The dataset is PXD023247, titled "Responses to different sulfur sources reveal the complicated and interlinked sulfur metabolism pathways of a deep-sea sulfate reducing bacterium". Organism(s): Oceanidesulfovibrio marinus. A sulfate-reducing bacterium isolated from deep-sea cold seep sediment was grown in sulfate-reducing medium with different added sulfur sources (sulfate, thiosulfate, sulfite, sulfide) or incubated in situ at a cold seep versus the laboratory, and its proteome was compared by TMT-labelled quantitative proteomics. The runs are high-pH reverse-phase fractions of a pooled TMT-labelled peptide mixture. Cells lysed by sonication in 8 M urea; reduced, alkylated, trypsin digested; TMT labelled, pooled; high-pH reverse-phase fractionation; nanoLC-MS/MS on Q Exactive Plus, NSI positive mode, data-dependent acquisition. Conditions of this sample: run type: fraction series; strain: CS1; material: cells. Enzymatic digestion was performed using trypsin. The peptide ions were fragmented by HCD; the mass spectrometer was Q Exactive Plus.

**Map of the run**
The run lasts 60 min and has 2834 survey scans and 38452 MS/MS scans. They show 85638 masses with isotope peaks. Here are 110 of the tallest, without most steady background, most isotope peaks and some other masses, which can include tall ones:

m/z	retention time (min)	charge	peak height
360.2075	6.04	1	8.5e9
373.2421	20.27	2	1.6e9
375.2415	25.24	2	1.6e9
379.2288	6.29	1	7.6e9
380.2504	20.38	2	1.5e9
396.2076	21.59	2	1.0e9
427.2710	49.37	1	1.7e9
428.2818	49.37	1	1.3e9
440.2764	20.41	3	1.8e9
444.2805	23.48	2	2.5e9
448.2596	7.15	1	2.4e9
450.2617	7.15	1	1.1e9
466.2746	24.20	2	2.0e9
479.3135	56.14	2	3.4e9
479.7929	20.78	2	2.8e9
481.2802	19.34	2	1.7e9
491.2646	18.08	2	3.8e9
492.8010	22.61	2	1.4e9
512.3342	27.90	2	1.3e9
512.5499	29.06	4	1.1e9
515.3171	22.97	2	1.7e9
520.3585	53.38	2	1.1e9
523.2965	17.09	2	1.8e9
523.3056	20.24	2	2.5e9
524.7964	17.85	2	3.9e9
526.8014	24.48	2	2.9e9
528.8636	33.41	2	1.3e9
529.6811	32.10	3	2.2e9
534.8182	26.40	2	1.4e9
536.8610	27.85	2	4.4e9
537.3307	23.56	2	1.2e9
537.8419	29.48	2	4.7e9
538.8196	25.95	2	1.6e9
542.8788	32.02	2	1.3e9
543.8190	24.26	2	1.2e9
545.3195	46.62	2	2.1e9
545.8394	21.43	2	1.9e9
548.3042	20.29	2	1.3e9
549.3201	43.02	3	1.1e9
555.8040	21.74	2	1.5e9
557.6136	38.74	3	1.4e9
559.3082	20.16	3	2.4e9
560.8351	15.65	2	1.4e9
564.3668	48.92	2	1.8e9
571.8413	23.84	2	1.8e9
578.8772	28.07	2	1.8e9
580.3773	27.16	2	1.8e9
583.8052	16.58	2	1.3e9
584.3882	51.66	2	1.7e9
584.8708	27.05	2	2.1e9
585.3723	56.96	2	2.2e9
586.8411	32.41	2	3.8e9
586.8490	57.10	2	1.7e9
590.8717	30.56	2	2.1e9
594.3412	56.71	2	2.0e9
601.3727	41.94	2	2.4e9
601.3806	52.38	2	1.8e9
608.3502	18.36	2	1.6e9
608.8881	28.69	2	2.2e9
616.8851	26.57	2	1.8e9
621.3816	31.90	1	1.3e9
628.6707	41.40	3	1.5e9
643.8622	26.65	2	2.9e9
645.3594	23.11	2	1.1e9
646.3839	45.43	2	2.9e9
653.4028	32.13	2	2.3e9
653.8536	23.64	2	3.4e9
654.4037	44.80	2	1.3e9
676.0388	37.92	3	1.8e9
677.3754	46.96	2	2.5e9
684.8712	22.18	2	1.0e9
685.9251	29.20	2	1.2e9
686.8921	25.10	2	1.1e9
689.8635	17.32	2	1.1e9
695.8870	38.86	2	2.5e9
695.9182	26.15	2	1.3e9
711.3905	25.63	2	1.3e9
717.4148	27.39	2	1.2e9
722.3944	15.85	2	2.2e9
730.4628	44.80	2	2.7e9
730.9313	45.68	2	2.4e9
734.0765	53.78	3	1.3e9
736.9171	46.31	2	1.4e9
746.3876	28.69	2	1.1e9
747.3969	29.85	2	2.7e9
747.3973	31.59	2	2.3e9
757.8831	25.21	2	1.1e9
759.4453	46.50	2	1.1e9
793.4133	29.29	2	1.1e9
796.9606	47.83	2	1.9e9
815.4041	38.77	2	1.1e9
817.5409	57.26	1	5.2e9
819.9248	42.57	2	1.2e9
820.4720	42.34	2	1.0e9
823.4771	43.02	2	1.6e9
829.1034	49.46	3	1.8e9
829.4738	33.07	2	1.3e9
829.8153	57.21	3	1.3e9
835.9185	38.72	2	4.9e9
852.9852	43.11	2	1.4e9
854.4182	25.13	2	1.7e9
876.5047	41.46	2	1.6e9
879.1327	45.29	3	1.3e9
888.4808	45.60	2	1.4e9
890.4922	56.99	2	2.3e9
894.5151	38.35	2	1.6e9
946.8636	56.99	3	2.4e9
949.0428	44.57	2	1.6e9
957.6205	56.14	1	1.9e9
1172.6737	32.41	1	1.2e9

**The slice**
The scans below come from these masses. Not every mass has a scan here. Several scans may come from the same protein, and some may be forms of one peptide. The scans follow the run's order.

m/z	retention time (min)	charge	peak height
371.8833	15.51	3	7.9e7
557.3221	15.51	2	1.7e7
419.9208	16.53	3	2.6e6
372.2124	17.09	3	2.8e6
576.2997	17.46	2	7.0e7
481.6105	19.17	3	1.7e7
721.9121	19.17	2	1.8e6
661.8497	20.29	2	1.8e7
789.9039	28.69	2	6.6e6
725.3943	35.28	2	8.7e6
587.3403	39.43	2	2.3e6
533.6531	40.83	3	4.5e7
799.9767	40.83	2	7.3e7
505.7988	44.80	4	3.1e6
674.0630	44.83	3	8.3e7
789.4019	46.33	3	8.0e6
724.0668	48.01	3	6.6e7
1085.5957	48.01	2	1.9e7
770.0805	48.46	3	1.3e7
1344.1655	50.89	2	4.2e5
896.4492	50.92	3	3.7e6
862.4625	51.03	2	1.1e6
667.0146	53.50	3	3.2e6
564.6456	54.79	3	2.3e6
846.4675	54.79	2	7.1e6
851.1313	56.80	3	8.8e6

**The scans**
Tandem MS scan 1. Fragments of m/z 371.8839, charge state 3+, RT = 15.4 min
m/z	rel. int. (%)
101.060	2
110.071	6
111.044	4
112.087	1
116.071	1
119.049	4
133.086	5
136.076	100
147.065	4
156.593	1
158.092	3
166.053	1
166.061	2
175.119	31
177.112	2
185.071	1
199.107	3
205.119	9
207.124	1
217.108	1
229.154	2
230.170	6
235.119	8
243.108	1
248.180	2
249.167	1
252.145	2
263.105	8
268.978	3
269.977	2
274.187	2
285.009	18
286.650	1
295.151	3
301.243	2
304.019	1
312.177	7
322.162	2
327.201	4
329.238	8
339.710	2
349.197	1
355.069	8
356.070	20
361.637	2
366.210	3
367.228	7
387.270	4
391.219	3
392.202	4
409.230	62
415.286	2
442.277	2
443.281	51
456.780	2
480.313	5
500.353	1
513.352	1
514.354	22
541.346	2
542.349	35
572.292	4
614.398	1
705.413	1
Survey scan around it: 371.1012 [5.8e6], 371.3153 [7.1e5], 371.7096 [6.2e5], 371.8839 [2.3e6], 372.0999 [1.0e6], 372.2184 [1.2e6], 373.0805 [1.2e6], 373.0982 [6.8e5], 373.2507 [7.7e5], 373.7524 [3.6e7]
Putative peptide: [TMT6plex]-VNVYPHR
Certainty: 99%
Marked peaks: 175.119 y1, 312.177 y2, 156.593 y2 2+, 409.230 y3, 205.119 y3 2+, 572.292 y4, 286.650 y4 2+, 329.238 b1, 443.281 b2, 542.349 b3, 705.413 b4, 158.092 y1-NH3, 295.151 y2-NH3, 391.219 y3-H2O, 392.202 y3-NH3, 301.243 a1, 415.286 a2, 514.354 a3, 366.210 precursor-NH3 3+, 207.124 PH-CO internal, 235.119 PH internal, 110.071 immonium H, 112.087 immonium R-NH3, 136.076 immonium Y, 230.170 tag ion

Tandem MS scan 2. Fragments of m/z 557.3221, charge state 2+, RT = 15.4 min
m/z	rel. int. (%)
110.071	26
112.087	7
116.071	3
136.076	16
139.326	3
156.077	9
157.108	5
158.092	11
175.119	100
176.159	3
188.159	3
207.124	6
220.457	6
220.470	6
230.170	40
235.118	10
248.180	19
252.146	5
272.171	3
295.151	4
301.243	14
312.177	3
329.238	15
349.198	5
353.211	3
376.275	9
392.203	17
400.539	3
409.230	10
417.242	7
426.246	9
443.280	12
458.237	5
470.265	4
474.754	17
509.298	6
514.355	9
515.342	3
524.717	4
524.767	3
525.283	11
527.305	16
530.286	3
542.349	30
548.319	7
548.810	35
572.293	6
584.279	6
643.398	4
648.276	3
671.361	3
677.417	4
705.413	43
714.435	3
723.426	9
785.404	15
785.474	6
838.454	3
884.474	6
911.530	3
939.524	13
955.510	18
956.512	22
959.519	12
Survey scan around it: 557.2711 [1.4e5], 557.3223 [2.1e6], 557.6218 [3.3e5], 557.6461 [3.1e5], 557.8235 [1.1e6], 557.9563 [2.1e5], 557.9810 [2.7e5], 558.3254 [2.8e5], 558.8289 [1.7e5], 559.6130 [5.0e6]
The same neutral mass as scan 1, in a different charge state and at about the same time. The peaks in common include that scan's b1, b2, b3, b4, y1, y2, y3 and y4.
Putative peptide: [TMT6plex]-VNVYPHR
Certainty: 99%
Marked peaks: 175.119 y1, 312.177 y2, 409.230 y3, 572.293 y4, 671.361 y5, 785.404 y6, 329.238 b1, 443.280 b2, 542.349 b3, 705.413 b4, 939.524 b6, 470.265 b6 2+, 157.108 y1-H2O, 158.092 y1-NH3, 295.151 y2-NH3, 392.203 y3-NH3, 301.243 a1, 514.355 a3, 677.417 a4, 911.530 a6, 548.319 precursor-H2O 2+, 548.810 precursor-NH3 2+, 207.124 PH-CO internal, 235.118 PH internal, 110.071 immonium H, 112.087 immonium R-NH3, 136.076 immonium Y, 230.170 tag ion

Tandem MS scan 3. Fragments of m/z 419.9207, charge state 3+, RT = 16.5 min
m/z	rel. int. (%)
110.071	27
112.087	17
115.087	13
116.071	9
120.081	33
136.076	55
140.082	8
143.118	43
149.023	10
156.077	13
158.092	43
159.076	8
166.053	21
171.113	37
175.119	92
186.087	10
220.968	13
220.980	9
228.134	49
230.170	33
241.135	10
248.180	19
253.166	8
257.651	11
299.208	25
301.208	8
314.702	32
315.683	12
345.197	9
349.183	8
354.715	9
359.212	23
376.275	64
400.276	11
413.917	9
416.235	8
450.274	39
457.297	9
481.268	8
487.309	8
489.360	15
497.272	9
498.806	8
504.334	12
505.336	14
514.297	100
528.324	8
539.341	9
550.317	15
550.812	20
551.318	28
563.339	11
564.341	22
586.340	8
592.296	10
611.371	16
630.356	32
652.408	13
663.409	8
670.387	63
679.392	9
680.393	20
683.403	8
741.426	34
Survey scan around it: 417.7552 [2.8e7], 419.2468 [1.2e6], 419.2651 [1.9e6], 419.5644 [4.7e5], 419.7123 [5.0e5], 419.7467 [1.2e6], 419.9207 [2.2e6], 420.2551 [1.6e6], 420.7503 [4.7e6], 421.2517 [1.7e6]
Putative peptide: [TMT6plex]-EIRPLASSR
Certainty: 95%
Marked peaks: 175.119 y1, 349.183 y3, 630.356 y6, 315.683 y6 2+, 450.274 y8 2+, 359.212 b1, 314.702 b3 2+, 498.806 b7 2+, 158.092 y1-NH3, 611.371 b3-NH3, 354.715 b4-NH3 2+, 413.917 precursor-H2O 3+, 112.087 immonium R-NH3, 230.170 tag ion

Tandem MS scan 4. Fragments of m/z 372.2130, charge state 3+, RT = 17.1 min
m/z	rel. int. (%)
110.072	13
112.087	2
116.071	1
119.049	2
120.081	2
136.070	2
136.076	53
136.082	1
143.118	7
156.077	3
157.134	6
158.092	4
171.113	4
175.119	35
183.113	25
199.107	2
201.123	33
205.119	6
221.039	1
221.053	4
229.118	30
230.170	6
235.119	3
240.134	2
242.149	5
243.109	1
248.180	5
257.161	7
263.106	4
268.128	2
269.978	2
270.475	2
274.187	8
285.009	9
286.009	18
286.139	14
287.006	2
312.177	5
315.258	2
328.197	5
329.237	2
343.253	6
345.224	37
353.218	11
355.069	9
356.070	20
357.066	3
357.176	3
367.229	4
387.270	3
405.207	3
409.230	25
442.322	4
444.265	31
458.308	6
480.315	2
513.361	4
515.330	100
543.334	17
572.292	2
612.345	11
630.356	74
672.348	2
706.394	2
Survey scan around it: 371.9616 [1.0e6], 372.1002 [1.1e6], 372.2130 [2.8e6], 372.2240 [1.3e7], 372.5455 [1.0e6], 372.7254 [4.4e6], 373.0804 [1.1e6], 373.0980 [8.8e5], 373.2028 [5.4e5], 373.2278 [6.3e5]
Against scan 1, this peptide measures about 0.99 Da heavier. Shared peaks include scan 1's b1, y1, y2, y3, y3 2+ and y4. Shifted by that mass: that scan's b2 to 444.265, b3 to 543.334, b4 to 706.394.
Putative peptide: [TMT6plex]-VN[Deamidated]VYPHR
Certainty: 98%
Marked peaks: 175.119 y1, 312.177 y2, 409.230 y3, 205.119 y3 2+, 572.292 y4, 329.237 b1, 444.265 b2, 543.334 b3, 706.394 b4, 158.092 y1-NH3, 235.119 PH internal, 110.072 immonium H, 112.087 immonium R-NH3, 136.076 immonium Y, 230.170 tag ion

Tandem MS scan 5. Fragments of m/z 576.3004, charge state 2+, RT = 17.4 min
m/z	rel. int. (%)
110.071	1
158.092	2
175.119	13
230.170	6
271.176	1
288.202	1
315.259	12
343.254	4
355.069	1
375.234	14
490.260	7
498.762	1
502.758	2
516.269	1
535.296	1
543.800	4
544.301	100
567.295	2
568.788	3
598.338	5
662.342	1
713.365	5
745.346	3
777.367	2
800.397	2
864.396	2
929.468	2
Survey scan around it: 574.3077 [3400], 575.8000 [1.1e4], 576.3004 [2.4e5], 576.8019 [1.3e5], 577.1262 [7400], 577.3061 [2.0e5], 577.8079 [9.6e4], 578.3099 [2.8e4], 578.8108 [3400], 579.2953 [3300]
Putative peptide: [TMT6plex]-IM[Oxidation]GDDSIR
Certainty: 99%
Marked peaks: 175.119 y1, 288.202 y2, 375.234 y3, 490.260 y4, 343.254 b1, 662.342 b4, 777.367 b5, 864.396 b6, 158.092 y1-NH3, 271.176 y2-NH3, 745.346 y7-CH4SO, 598.338 b4-CH4SO, 713.365 b5-CH4SO, 800.397 b6-CH4SO, 315.259 a1, 544.301 precursor-CH4SO 2+, 567.295 precursor-H2O 2+, 230.170 tag ion

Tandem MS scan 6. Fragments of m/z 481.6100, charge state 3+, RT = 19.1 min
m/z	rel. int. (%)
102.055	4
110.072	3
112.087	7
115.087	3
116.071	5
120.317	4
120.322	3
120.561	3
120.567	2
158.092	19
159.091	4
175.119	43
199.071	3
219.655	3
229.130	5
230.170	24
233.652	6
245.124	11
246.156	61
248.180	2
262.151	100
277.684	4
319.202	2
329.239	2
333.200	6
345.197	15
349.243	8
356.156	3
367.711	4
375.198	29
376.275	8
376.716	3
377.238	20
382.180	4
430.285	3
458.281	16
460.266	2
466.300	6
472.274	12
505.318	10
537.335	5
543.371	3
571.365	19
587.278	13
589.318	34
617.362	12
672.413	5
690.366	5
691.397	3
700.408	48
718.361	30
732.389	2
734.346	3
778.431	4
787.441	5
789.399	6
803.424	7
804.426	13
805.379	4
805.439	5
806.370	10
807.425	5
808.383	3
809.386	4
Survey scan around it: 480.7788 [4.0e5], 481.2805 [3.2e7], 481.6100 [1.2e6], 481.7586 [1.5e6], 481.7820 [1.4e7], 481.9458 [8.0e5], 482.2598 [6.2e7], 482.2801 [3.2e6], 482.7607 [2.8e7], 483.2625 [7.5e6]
Putative peptide: [TMT6plex]-VHAQSWEK[TMT6plex]
Certainty: 90%
Marked peaks: 376.275 y1, 505.318 y2, 691.397 y3, 778.431 y4, 329.239 b1, 466.300 b2, 233.652 b2 2+, 537.335 b3, 333.200 b4 2+, 376.716 b5 2+, 367.711 b5-H2O 2+, 102.055 immonium E, 110.072 immonium H, 159.091 immonium W, 230.170 tag ion

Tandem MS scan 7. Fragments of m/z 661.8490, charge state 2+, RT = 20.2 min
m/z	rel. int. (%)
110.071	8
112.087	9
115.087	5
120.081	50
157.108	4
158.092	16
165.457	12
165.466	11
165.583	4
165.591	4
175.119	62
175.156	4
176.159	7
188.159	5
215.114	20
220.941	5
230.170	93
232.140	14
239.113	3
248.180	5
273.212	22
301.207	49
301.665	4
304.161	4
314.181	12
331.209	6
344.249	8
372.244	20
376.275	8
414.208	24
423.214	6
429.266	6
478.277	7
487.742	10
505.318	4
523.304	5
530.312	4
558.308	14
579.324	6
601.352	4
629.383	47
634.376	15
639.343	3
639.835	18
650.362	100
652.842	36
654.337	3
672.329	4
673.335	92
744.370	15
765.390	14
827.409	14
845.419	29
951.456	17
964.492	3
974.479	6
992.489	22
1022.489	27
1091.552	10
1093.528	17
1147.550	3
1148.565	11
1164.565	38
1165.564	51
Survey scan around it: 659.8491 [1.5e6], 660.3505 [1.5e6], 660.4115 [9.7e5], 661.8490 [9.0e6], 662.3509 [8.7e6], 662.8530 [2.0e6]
Putative peptide: [TMT6plex]-AAGEDATFVGR
Certainty: 99%
Marked peaks: 175.119 y1, 232.140 y2, 331.209 y3, 478.277 y4, 579.324 y5, 650.362 y6, 765.390 y7, 951.456 y9, 1022.489 y10, 301.207 b1, 372.244 b2, 429.266 b3, 558.308 b4, 673.335 b5, 744.370 b6, 845.419 b7, 992.489 b8, 1091.552 b9, 157.108 y1-H2O, 158.092 y1-NH3, 215.114 y2-NH3, 314.181 y3-NH3, 827.409 b7-H2O, 974.479 b8-H2O, 273.212 a1, 344.249 a2, 530.312 a4, 964.492 a8, 652.842 precursor-H2O 2+, 112.087 immonium R-NH3, 120.081 immonium F, 230.170 tag ion

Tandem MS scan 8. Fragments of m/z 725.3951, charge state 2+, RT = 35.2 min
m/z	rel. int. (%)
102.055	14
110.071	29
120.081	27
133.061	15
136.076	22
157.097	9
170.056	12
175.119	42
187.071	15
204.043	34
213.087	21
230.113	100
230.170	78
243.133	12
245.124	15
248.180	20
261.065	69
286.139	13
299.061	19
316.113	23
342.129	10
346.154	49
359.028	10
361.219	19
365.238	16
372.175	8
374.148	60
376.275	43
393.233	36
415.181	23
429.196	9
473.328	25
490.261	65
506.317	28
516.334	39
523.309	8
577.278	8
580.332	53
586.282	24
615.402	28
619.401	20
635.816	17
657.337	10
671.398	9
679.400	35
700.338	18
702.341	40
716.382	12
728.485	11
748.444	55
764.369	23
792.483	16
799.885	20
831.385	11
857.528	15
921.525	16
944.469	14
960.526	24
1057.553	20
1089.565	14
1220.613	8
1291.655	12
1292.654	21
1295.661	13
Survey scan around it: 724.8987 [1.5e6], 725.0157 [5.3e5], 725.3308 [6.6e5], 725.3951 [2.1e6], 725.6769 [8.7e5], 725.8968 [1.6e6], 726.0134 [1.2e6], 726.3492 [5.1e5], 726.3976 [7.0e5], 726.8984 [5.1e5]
Putative peptide: [TMT6plex]-YLLEPDEVSR
Certainty: 99%
Marked peaks: 175.119 y1, 361.219 y3, 490.261 y4, 702.341 y6, 831.385 y7, 944.469 y8, 1057.553 y9, 393.233 b1, 506.317 b2, 619.401 b3, 748.444 b4, 960.526 b6, 1089.565 b7, 245.124 y2-NH3, 365.238 a1, 716.382 precursor-H2O 2+, 342.129 EPD internal, 102.055 immonium E, 136.076 immonium Y, 230.170 tag ion

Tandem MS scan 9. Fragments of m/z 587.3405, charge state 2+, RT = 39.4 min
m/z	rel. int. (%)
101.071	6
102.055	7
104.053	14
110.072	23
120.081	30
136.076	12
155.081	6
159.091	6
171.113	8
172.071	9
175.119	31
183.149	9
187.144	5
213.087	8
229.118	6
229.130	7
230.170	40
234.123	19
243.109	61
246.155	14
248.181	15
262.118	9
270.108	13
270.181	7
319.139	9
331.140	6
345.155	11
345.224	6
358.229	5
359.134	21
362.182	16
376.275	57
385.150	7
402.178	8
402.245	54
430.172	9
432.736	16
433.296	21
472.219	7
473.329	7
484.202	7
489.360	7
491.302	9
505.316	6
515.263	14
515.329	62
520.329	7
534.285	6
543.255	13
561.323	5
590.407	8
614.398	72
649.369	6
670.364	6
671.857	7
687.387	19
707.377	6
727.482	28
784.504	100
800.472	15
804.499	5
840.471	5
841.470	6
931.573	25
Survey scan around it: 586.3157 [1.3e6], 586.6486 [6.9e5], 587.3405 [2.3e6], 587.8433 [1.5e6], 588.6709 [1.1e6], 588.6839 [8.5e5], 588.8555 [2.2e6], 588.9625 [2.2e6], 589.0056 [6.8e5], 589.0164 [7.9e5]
Putative peptide: AGNFGLVLGVAR
Certainty: 99%
Marked peaks: 175.119 y1, 246.155 y2, 345.224 y3, 402.245 y4, 515.329 y5, 614.398 y6, 727.482 y7, 784.504 y8, 931.573 y9, 243.109 b3, 229.130 y2-NH3, 430.172 b5-NH3, 543.255 b6-NH3, 101.071 a2, 171.113 GL internal, 172.071 GN internal, 234.123 NF-CO internal, 262.118 NF internal, 270.181 GLV internal, 319.139 GNF internal, 120.081 immonium F

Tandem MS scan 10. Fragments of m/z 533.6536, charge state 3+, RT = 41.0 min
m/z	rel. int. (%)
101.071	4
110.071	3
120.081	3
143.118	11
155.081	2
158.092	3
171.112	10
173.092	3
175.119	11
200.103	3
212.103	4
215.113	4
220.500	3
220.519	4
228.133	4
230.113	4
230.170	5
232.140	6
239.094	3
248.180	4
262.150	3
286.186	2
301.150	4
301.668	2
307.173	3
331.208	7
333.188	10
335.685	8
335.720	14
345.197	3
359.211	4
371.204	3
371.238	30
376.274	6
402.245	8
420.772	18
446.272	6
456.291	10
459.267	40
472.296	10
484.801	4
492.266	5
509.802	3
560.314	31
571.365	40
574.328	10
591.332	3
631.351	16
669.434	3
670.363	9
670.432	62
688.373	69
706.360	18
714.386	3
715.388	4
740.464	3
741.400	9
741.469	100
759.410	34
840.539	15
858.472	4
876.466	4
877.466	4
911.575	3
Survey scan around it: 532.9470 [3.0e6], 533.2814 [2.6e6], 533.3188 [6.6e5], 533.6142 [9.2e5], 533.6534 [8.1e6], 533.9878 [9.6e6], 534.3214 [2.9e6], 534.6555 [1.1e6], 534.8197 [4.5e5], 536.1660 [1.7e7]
Putative peptide: [TMT6plex]-EIVVAVAGATGAVGR
Certainty: 99%
Marked peaks: 175.119 y1, 232.140 y2, 331.208 y3, 402.245 y4, 459.267 y5, 560.314 y6, 631.351 y7, 688.373 y8, 759.410 y9, 858.472 y10, 359.211 b1, 472.296 b2, 571.365 b3, 670.432 b4, 741.469 b5, 840.539 b6, 911.575 b7, 158.092 y1-NH3, 215.113 y2-NH3, 307.173 y7-H2O 2+, 670.363 y8-H2O, 335.685 y8-H2O 2+, 741.400 y9-H2O, 371.204 y9-H2O 2+, 143.118 VA-CO internal, 155.081 AT-H2O internal, 171.112 VA internal, 173.092 AT internal, 200.103 AGA internal, 212.103 GAT-H2O internal, 228.133 VAG internal, 230.113 GAT internal, 301.150 AGAT internal, 230.170 tag ion
Likely co-fragmented peptide: [TMT6plex]-DFVDLGM[Oxidation]QIASR (3+), giving 262.150 y2, 333.188 y3, 446.272 y4, 492.266 b2, 574.328 y5, 591.332 b3, 706.360 b4, 876.466 b6

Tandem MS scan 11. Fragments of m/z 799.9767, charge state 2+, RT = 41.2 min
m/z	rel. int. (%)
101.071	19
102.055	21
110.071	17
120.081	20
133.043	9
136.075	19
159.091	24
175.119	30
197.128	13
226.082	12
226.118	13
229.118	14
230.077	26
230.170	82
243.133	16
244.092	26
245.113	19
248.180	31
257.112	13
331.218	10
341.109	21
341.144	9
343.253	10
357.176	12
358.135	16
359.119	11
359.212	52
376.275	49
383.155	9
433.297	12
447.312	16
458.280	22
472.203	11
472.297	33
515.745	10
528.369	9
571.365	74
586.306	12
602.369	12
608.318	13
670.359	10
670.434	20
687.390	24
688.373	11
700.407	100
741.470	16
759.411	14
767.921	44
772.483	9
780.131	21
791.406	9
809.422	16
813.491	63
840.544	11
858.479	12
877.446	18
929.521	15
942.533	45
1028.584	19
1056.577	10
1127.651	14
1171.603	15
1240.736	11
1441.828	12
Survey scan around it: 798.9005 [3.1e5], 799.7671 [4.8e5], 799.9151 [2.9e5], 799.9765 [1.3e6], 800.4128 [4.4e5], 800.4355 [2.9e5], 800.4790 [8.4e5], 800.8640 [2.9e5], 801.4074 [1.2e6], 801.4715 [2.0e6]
Same neutral mass as scan 10, at another charge and at about the same time. Recurring here: that scan's b3, b4, b5, b6, y1, y8, y9 and y10.
Putative peptide: [TMT6plex]-EIVVAVAGATGAVGR
Certainty: 99%
Marked peaks: 175.119 y1, 688.373 y8, 759.411 y9, 858.479 y10, 929.521 y11, 1028.584 y12, 1127.651 y13, 1240.736 y14, 359.212 b1, 472.297 b2, 571.365 b3, 670.434 b4, 741.470 b5, 840.544 b6, 670.359 y8-H2O, 331.218 a1, 102.055 immonium E, 230.170 tag ion

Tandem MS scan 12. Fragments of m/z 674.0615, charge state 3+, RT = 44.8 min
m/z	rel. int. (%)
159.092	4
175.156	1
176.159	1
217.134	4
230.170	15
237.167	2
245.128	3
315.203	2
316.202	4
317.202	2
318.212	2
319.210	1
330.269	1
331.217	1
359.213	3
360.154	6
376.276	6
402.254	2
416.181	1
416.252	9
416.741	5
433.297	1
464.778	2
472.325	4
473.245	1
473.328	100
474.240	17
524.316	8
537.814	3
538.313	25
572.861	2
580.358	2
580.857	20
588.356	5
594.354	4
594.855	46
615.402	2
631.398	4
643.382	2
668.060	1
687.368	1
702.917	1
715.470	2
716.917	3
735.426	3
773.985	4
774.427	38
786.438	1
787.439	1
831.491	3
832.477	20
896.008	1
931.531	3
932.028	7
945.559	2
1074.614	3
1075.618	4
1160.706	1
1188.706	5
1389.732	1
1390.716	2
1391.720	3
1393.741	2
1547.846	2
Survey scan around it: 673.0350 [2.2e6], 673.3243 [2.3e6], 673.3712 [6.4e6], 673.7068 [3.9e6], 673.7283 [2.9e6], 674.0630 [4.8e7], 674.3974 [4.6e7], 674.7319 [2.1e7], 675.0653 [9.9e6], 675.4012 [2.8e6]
Putative peptide: [TMT6plex]-EDK[TMT6plex]PFLPFDPK[TMT6plex]
Certainty: 99%
Marked peaks: 376.276 y1, 473.328 y2, 237.167 y2 2+, 588.356 y3, 735.426 y4, 832.477 y5, 416.741 y5 2+, 945.559 y6, 359.213 b1, 474.240 b2, 831.491 b3, 416.252 b3 2+, 464.778 b4 2+, 1075.618 b5, 538.313 b5 2+, 1188.706 b6, 594.855 b6 2+, 643.382 b7 2+, 716.917 b8 2+, 1547.846 b9, 774.427 b9 2+, 1074.614 y7-H2O, 537.814 y7-H2O 2+, 331.217 a1, 1160.706 a6, 668.060 precursor-H2O 3+, 217.134 PF-CO internal, 245.128 PF internal, 360.154 PFD internal, 715.470 K[TMT6plex]PFL internal, 230.170 tag ion

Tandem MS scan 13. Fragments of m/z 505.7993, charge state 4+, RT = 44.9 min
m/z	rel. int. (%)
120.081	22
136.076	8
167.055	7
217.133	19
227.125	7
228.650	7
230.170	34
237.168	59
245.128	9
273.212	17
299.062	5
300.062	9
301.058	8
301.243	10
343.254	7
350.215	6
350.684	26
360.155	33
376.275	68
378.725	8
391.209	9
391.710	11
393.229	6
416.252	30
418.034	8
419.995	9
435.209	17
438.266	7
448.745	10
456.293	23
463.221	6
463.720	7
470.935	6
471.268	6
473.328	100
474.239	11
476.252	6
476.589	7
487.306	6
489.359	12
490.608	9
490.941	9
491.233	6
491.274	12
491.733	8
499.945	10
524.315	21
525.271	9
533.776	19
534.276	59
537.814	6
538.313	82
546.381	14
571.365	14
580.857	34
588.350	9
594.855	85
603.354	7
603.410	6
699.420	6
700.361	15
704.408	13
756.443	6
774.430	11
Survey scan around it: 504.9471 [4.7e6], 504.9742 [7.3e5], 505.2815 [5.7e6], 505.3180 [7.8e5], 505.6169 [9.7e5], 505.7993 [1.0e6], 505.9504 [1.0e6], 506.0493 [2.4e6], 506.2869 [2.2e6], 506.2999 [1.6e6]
Same neutral mass as scan 12, at another charge and at about the same time. Recurring here: that scan's b3 2+, b5 2+, b6 2+, b9 2+, y1, y2, y2 2+ and y3.
Putative peptide: [TMT6plex]-EDK[TMT6plex]PFLPFDPK[TMT6plex]
Certainty: 99%
Marked peaks: 376.275 y1, 473.328 y2, 237.168 y2 2+, 588.350 y3, 474.239 b2, 416.252 b3 2+, 538.313 b5 2+, 594.855 b6 2+, 774.430 b9 2+, 537.814 y7-H2O 2+, 217.133 PF-CO internal, 245.128 PF internal, 360.155 PFD internal, 120.081 immonium F, 230.170 tag ion

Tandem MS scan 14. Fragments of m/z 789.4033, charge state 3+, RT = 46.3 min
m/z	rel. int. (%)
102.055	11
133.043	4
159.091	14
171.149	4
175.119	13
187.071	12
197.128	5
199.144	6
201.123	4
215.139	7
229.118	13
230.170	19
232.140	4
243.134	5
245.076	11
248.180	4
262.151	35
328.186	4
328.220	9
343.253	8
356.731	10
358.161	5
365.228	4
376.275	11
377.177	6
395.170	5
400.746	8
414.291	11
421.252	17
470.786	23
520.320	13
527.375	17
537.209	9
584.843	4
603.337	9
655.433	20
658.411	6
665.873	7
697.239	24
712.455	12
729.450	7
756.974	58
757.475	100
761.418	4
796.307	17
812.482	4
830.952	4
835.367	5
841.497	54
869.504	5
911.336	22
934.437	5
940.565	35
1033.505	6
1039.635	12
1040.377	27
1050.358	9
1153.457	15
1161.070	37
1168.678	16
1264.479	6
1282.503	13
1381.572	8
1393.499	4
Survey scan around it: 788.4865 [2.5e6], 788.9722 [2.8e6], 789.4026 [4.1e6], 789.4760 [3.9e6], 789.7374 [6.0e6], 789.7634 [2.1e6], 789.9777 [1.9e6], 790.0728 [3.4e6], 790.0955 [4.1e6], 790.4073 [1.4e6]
Putative peptide: [TMT6plex]-FAPIAAQSGC[Carbamidomethyl]VVVDNSSAWR isolated at M+2
Certainty: 60%
Other contenders: [TMT6plex]-FAPIAAQ[Deamidated]SGC[Carbamidomethyl]VVVDNSSAWR isolated at M+1, probability 20%; other, probability 20%
Marked peaks for the leading candidate: 175.119 y1, 835.367 y7, 934.437 y8, 1033.505 y9, 658.411 b4, 729.450 b5, 133.043 immonium C(cam), 159.091 immonium W, 230.170 tag ion

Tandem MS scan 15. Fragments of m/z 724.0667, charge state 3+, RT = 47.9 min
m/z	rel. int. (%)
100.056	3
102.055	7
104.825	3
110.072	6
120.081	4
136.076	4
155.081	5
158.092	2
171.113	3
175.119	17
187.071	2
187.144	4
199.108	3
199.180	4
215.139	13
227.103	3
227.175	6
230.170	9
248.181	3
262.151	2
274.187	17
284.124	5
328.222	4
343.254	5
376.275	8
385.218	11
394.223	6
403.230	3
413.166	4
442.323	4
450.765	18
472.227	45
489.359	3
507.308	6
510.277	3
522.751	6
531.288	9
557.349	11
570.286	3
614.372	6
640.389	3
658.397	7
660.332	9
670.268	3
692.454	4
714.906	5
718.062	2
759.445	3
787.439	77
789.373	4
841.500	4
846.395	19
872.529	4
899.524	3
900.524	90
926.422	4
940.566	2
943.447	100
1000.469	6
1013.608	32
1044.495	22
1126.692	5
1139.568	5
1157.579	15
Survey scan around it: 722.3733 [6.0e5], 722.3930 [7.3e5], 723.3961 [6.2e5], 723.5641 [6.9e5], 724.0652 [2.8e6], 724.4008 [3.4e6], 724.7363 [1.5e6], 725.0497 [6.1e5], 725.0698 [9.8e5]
Putative peptide: [TMT6plex]-IVDTELILTPGEEQEVR
Certainty: 99%
Marked peaks: 175.119 y1, 274.187 y2, 403.230 y3, 531.288 y4, 660.332 y5, 789.373 y6, 846.395 y7, 943.447 y8, 472.227 y8 2+, 1044.495 y9, 522.751 y9 2+, 1157.579 y10, 343.254 b1, 442.323 b2, 557.349 b3, 658.397 b4, 787.439 b5, 900.524 b6, 1013.608 b7, 1126.692 b8, 158.092 y1-NH3, 385.218 y3-H2O, 926.422 y8-NH3, 1139.568 y10-H2O, 570.286 y10-H2O 2+, 640.389 b4-H2O, 759.445 a5, 872.529 a6, 718.062 precursor-H2O 3+, 155.081 PG internal, 171.113 TP-CO internal, 187.071 GE internal, 187.144 LT-CO internal, 199.108 TP internal, 199.180 LI-CO internal, 215.139 LT internal, 227.175 LI internal, 284.124 PGE internal, 328.222 ILT internal, 413.166 PGEE internal, 670.268 PGEEQE internal, 102.055 immonium E, 230.170 tag ion

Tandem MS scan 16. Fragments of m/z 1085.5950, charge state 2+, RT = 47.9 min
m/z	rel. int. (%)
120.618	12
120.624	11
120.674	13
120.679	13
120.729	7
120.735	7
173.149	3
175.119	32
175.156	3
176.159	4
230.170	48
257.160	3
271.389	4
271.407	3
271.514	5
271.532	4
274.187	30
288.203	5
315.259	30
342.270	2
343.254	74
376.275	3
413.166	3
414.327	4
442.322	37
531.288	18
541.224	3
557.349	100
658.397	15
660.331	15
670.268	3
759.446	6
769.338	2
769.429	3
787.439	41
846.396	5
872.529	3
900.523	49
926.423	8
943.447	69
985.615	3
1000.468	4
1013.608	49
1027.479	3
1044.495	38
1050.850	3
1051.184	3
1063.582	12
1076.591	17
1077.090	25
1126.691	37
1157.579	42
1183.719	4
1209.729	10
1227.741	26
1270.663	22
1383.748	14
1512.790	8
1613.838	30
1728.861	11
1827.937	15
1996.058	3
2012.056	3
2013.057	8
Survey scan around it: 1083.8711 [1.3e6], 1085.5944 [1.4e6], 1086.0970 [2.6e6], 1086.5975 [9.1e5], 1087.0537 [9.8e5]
The same neutral mass as scan 15, at another charge and at about the same time. Shared peaks include that scan's y1, y2, y4, y5, y7, y8, y9 and y10.
Putative peptide: [TMT6plex]-IVDTELILTPGEEQEVR
Certainty: 99%
Marked peaks: 175.119 y1, 274.187 y2, 531.288 y4, 660.331 y5, 846.396 y7, 943.447 y8, 1044.495 y9, 1157.579 y10, 1270.663 y11, 1383.748 y12, 1512.790 y13, 1613.838 y14, 1728.861 y15, 1827.937 y16, 343.254 b1, 442.322 b2, 557.349 b3, 658.397 b4, 787.439 b5, 900.523 b6, 1013.608 b7, 1126.691 b8, 1227.741 b9, 1996.058 b16, 257.160 y2-NH3, 926.423 y8-NH3, 769.429 b5-H2O, 1209.729 b9-H2O, 315.259 a1, 414.327 a2, 759.446 a5, 872.529 a6, 985.615 a7, 1076.591 precursor-H2O 2+, 413.166 PGEE internal, 541.224 PGEEQ internal, 670.268 PGEEQE internal, 230.170 tag ion, 1077.090 precursor-H2O 2+ isotope

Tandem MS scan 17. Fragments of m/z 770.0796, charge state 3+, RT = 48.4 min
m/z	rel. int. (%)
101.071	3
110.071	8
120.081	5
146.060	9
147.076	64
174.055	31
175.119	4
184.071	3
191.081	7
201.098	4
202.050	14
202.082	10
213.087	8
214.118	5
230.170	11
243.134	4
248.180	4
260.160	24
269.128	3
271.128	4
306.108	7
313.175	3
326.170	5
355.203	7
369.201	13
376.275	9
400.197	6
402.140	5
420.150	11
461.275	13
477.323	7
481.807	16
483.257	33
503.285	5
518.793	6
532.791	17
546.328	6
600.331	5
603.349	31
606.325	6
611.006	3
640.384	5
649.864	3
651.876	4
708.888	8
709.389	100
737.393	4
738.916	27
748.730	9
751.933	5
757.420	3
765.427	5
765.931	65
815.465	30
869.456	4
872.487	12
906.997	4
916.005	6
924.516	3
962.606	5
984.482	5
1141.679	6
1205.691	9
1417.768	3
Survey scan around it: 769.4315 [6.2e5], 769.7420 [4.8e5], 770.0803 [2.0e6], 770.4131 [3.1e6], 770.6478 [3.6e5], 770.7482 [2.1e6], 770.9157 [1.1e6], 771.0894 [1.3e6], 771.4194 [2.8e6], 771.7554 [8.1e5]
Putative peptide: [TMT6plex]-C[Carbamidomethyl]LPHIDVFLDNDYTK[TMT6plex]
Certainty: 90%
Marked peaks: 376.275 y1, 477.323 y2, 640.384 y3, 869.456 y5, 984.482 y6, 503.285 b2, 600.331 b3, 737.393 b4, 369.201 b4 2+, 483.257 b6 2+, 532.791 b7 2+, 606.325 b8 2+, 110.071 immonium H, 120.081 immonium F, 230.170 tag ion

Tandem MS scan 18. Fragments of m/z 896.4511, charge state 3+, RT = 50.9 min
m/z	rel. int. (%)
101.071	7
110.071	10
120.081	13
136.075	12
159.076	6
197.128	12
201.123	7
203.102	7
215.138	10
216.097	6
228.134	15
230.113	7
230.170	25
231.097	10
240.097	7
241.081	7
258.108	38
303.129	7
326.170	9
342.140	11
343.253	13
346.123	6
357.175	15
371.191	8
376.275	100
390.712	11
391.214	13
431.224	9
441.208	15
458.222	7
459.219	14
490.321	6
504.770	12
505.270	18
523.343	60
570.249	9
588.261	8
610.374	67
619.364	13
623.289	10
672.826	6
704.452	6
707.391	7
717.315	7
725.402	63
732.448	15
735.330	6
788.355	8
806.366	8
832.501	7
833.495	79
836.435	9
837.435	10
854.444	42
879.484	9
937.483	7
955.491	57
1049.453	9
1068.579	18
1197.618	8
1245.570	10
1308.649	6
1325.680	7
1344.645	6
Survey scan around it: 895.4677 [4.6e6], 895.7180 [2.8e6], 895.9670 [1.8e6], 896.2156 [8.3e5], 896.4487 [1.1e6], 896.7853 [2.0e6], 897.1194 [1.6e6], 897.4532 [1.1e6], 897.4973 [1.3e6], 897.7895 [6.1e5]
Putative peptide: SAGSGVEFAGGELTVQELTEDSFK[TMT6plex]
Certainty: 99%
Marked peaks: 376.275 y1, 523.343 y2, 610.374 y3, 725.402 y4, 854.444 y5, 955.491 y6, 1068.579 y7, 1197.618 y8, 1325.680 y9, 159.076 b2, 216.097 b3, 303.129 b4, 459.219 b6, 588.261 b7, 735.330 b8, 806.366 b9, 1049.453 b12, 707.391 y4-H2O, 836.435 y5-H2O, 937.483 y6-H2O, 1308.649 y9-NH3, 342.140 b5-H2O, 441.208 b6-H2O, 570.249 b7-H2O, 717.315 b8-H2O, 788.355 b9-H2O, 1245.570 b14-H2O, 1344.645 b15-H2O, 431.224 a6, 197.128 LT-H2O internal, 201.123 TV internal, 203.102 TE-CO internal, 215.138 LT internal, 228.134 VQ internal, 230.113 QE-CO internal, 231.097 TE internal, 240.097 QE-H2O internal, 258.108 QE internal, 346.123 TED internal, 357.175 VQE internal, 371.191 QEL internal, 458.222 TVQE internal, 101.071 immonium Q, 120.081 immonium F, 230.170 tag ion, 837.435 y5-H2O isotope

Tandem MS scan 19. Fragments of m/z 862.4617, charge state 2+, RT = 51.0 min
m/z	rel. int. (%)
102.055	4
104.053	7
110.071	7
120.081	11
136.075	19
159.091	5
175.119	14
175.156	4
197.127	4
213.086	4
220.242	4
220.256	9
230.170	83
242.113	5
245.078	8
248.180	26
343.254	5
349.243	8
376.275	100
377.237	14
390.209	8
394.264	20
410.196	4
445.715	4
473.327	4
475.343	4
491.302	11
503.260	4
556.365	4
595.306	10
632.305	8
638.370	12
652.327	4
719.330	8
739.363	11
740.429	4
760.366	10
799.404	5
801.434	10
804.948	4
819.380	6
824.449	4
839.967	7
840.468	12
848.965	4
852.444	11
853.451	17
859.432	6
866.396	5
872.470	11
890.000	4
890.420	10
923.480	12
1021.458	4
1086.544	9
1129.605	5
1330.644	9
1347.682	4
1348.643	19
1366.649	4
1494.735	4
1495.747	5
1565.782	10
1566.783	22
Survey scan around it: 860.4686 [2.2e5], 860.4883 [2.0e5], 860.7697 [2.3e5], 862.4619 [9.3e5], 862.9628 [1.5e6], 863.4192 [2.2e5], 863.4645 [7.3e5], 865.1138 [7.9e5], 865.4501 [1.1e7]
Putative peptide: [TMT6plex]-FW[Dioxidation]GSIAYFDK[TMT6plex]
Certainty: 90%
Marked peaks: 376.275 y1, 491.302 y2, 638.370 y3, 801.434 y4, 872.470 y5, 1129.605 y8, 1347.682 y9, 377.237 b1, 595.306 b2, 652.327 b3, 739.363 b4, 852.444 b5, 923.480 b6, 1086.544 b7, 1348.643 b9, 349.243 a1, 824.449 a5, 853.451 precursor-H2O 2+, 120.081 immonium F, 136.075 immonium Y, 159.091 immonium W, 230.170 tag ion

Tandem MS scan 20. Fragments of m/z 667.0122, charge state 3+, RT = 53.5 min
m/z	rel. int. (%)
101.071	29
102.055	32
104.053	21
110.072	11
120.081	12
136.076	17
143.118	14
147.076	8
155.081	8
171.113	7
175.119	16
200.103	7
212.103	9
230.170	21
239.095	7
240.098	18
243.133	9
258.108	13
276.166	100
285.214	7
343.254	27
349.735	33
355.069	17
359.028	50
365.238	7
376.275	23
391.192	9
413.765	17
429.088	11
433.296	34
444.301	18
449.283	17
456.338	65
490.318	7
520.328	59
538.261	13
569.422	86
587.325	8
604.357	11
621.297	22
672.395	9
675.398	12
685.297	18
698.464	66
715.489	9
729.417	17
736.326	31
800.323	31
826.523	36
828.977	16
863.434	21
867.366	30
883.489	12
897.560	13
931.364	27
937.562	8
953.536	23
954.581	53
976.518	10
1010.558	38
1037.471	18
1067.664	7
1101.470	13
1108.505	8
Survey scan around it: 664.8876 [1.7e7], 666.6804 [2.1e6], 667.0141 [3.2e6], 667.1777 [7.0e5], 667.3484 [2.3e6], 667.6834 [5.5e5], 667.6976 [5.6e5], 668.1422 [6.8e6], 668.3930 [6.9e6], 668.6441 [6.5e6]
Putative peptide: [TMT6plex]-LILEQAGLMDM[Oxidation]FDTR isolated at M+1
Certainty: 99%
Marked peaks: 175.119 y1, 276.166 y2, 391.192 y3, 538.261 y4, 685.297 y5, 800.323 y6, 931.364 y7, 1101.470 y9, 343.254 b1, 456.338 b2, 569.422 b3, 698.464 b4, 826.523 b5, 897.560 b6, 954.581 b7, 1067.664 b8, 621.297 y5-CH4SO, 736.326 y6-CH4SO, 867.366 y7-CH4SO, 1037.471 y9-CH4SO, 1108.505 y10-CH4SO, 937.562 b7-NH3, 143.118 GL-CO internal, 171.113 GL internal, 200.103 QA internal, 240.098 EQ-H2O internal, 243.133 LE internal, 258.108 EQ internal, 101.071 immonium Q, 102.055 immonium E, 104.053 immonium M, 120.081 immonium F, 230.170 tag ion

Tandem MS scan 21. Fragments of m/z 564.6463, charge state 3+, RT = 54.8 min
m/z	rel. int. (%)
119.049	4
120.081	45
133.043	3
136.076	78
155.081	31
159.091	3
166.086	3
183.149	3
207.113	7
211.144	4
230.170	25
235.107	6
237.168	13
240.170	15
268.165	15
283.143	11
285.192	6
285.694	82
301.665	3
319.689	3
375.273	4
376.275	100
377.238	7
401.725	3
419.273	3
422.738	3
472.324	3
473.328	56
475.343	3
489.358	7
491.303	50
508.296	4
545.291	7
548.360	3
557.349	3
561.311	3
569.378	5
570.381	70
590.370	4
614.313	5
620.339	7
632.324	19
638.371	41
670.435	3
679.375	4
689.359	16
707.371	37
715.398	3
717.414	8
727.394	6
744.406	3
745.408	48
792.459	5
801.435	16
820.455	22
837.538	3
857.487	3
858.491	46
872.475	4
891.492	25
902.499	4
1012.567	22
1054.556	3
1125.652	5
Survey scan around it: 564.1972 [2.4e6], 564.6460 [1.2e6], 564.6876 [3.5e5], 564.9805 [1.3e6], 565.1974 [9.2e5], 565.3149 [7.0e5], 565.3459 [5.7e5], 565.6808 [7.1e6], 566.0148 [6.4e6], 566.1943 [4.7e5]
Relative to scan 19, this peptide measures about 31.99 Da lighter. The peaks in common include that scan's b1, y1, y2, y3, y4 and y5. Moved by the same mass: that scan's b3 to 620.339, b4 to 707.371, b5 to 820.455, b6 to 891.492, b7 to 1054.556.
Putative peptide: [TMT6plex]-FWGSIAYFDK[TMT6plex]
Certainty: 99%
Marked peaks: 376.275 y1, 491.303 y2, 638.371 y3, 319.689 y3 2+, 801.435 y4, 872.475 y5, 377.238 b1, 620.339 b3, 707.371 b4, 820.455 b5, 891.492 b6, 1054.556 b7, 689.359 b4-H2O, 679.375 a4, 792.459 a5, 207.113 AY-CO internal, 235.107 AY internal, 120.081 immonium F, 136.076 immonium Y, 159.091 immonium W, 230.170 tag ion

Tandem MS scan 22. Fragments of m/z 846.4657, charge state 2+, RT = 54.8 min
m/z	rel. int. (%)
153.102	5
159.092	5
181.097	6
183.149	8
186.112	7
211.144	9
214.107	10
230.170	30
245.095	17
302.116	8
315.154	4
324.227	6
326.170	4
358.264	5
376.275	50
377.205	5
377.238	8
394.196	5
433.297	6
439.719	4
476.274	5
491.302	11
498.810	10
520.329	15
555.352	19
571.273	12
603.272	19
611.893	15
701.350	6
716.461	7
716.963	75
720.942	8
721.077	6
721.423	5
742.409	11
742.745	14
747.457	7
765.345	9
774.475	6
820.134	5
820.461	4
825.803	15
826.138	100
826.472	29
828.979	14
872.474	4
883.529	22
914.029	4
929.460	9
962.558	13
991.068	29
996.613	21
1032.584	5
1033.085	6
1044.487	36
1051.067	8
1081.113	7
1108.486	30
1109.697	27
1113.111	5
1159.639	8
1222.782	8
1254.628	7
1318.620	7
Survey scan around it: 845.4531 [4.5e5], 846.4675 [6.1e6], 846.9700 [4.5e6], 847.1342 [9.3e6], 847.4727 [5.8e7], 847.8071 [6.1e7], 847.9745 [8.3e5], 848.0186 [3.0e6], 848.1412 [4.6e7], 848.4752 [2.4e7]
The same neutral mass as scan 21, at another charge and at about the same time. The peaks in common include scan 21's b1, b5, y1, y2 and y5.
Putative peptide: [TMT6plex]-FWGSIAYFDK[TMT6plex]
Certainty: 90%
Marked peaks: 376.275 y1, 491.302 y2, 872.474 y5, 377.238 b1, 820.461 b5, 358.264 y1-H2O, 159.092 immonium W, 230.170 tag ion

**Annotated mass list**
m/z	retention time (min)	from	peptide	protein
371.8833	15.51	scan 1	[TMT6plex]-VNVYPHR	asd
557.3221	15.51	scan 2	[TMT6plex]-VNVYPHR	asd
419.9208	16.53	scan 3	[TMT6plex]-EIRPLASSR	asd
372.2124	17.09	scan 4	[TMT6plex]-VN[Deamidated]VYPHR	asd
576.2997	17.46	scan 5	[TMT6plex]-IM[Oxidation]GDDSIR	asd
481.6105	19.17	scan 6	[TMT6plex]-VHAQSWEK[TMT6plex]	Beta-phosphoglucomutase (A0A6P1ZF19)
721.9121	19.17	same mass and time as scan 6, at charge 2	[TMT6plex]-VHAQSWEK[TMT6plex]	Beta-phosphoglucomutase (A0A6P1ZF19)
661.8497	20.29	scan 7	[TMT6plex]-AAGEDATFVGR	asd
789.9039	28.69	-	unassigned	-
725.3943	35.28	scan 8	[TMT6plex]-YLLEPDEVSR	Beta-phosphoglucomutase (A0A6P1ZF19)
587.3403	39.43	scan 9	AGNFGLVLGVAR	Beta-phosphoglucomutase (A0A6P1ZF19)
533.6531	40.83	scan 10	[TMT6plex]-EIVVAVAGATGAVGR	asd
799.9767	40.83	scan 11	[TMT6plex]-EIVVAVAGATGAVGR	asd
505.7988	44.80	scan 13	[TMT6plex]-EDK[TMT6plex]PFLPFDPK[TMT6plex]	Beta-phosphoglucomutase (A0A6P1ZF19)
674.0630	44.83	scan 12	[TMT6plex]-EDK[TMT6plex]PFLPFDPK[TMT6plex]	Beta-phosphoglucomutase (A0A6P1ZF19)
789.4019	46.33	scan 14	[TMT6plex]-FAPIAAQSGC[Carbamidomethyl]VVVDNSSAWR isolated at M+2 (uncertain)	asd, if the peptide is right
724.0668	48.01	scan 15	[TMT6plex]-IVDTELILTPGEEQEVR	Beta-phosphoglucomutase (A0A6P1ZF19)
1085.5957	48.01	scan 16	[TMT6plex]-IVDTELILTPGEEQEVR	Beta-phosphoglucomutase (A0A6P1ZF19)
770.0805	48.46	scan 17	[TMT6plex]-C[Carbamidomethyl]LPHIDVFLDNDYTK[TMT6plex]	asd
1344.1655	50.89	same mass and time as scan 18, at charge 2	SAGSGVEFAGGELTVQELTEDSFK[TMT6plex]	asd
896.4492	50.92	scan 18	SAGSGVEFAGGELTVQELTEDSFK[TMT6plex]	asd
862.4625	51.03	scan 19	[TMT6plex]-FW[Dioxidation]GSIAYFDK[TMT6plex]	Beta-phosphoglucomutase (A0A6P1ZF19)
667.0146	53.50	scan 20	[TMT6plex]-LILEQAGLMDM[Oxidation]FDTR isolated at M+1	Beta-phosphoglucomutase (A0A6P1ZF19)
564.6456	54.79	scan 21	[TMT6plex]-FWGSIAYFDK[TMT6plex]	Beta-phosphoglucomutase (A0A6P1ZF19)
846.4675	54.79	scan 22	[TMT6plex]-FWGSIAYFDK[TMT6plex]	Beta-phosphoglucomutase (A0A6P1ZF19)
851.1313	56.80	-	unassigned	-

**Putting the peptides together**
- Scans 1, 2, 3, 4, 5, 7, 10, 11, 17 and 18: 7 peptides of Aspartate-semialdehyde dehydrogenase (asd, A0A6P1ZPW2). These scans cover residues 5-19, 34-66, 186-192, 197-211, 223-230 and 288-298 of its 348 residues. Scan 14 may belong here too.
- Scans 6, 8, 9, 12, 13, 15, 16, 19, 20, 21 and 22: 7 peptides of Beta-phosphoglucomutase (DQK91_13155, A0A6P1ZF19). These scans cover residues 23-30, 43-53, 145-159, 208-219, 728-737, 883-892 and 1042-1058 of its 1059 residues.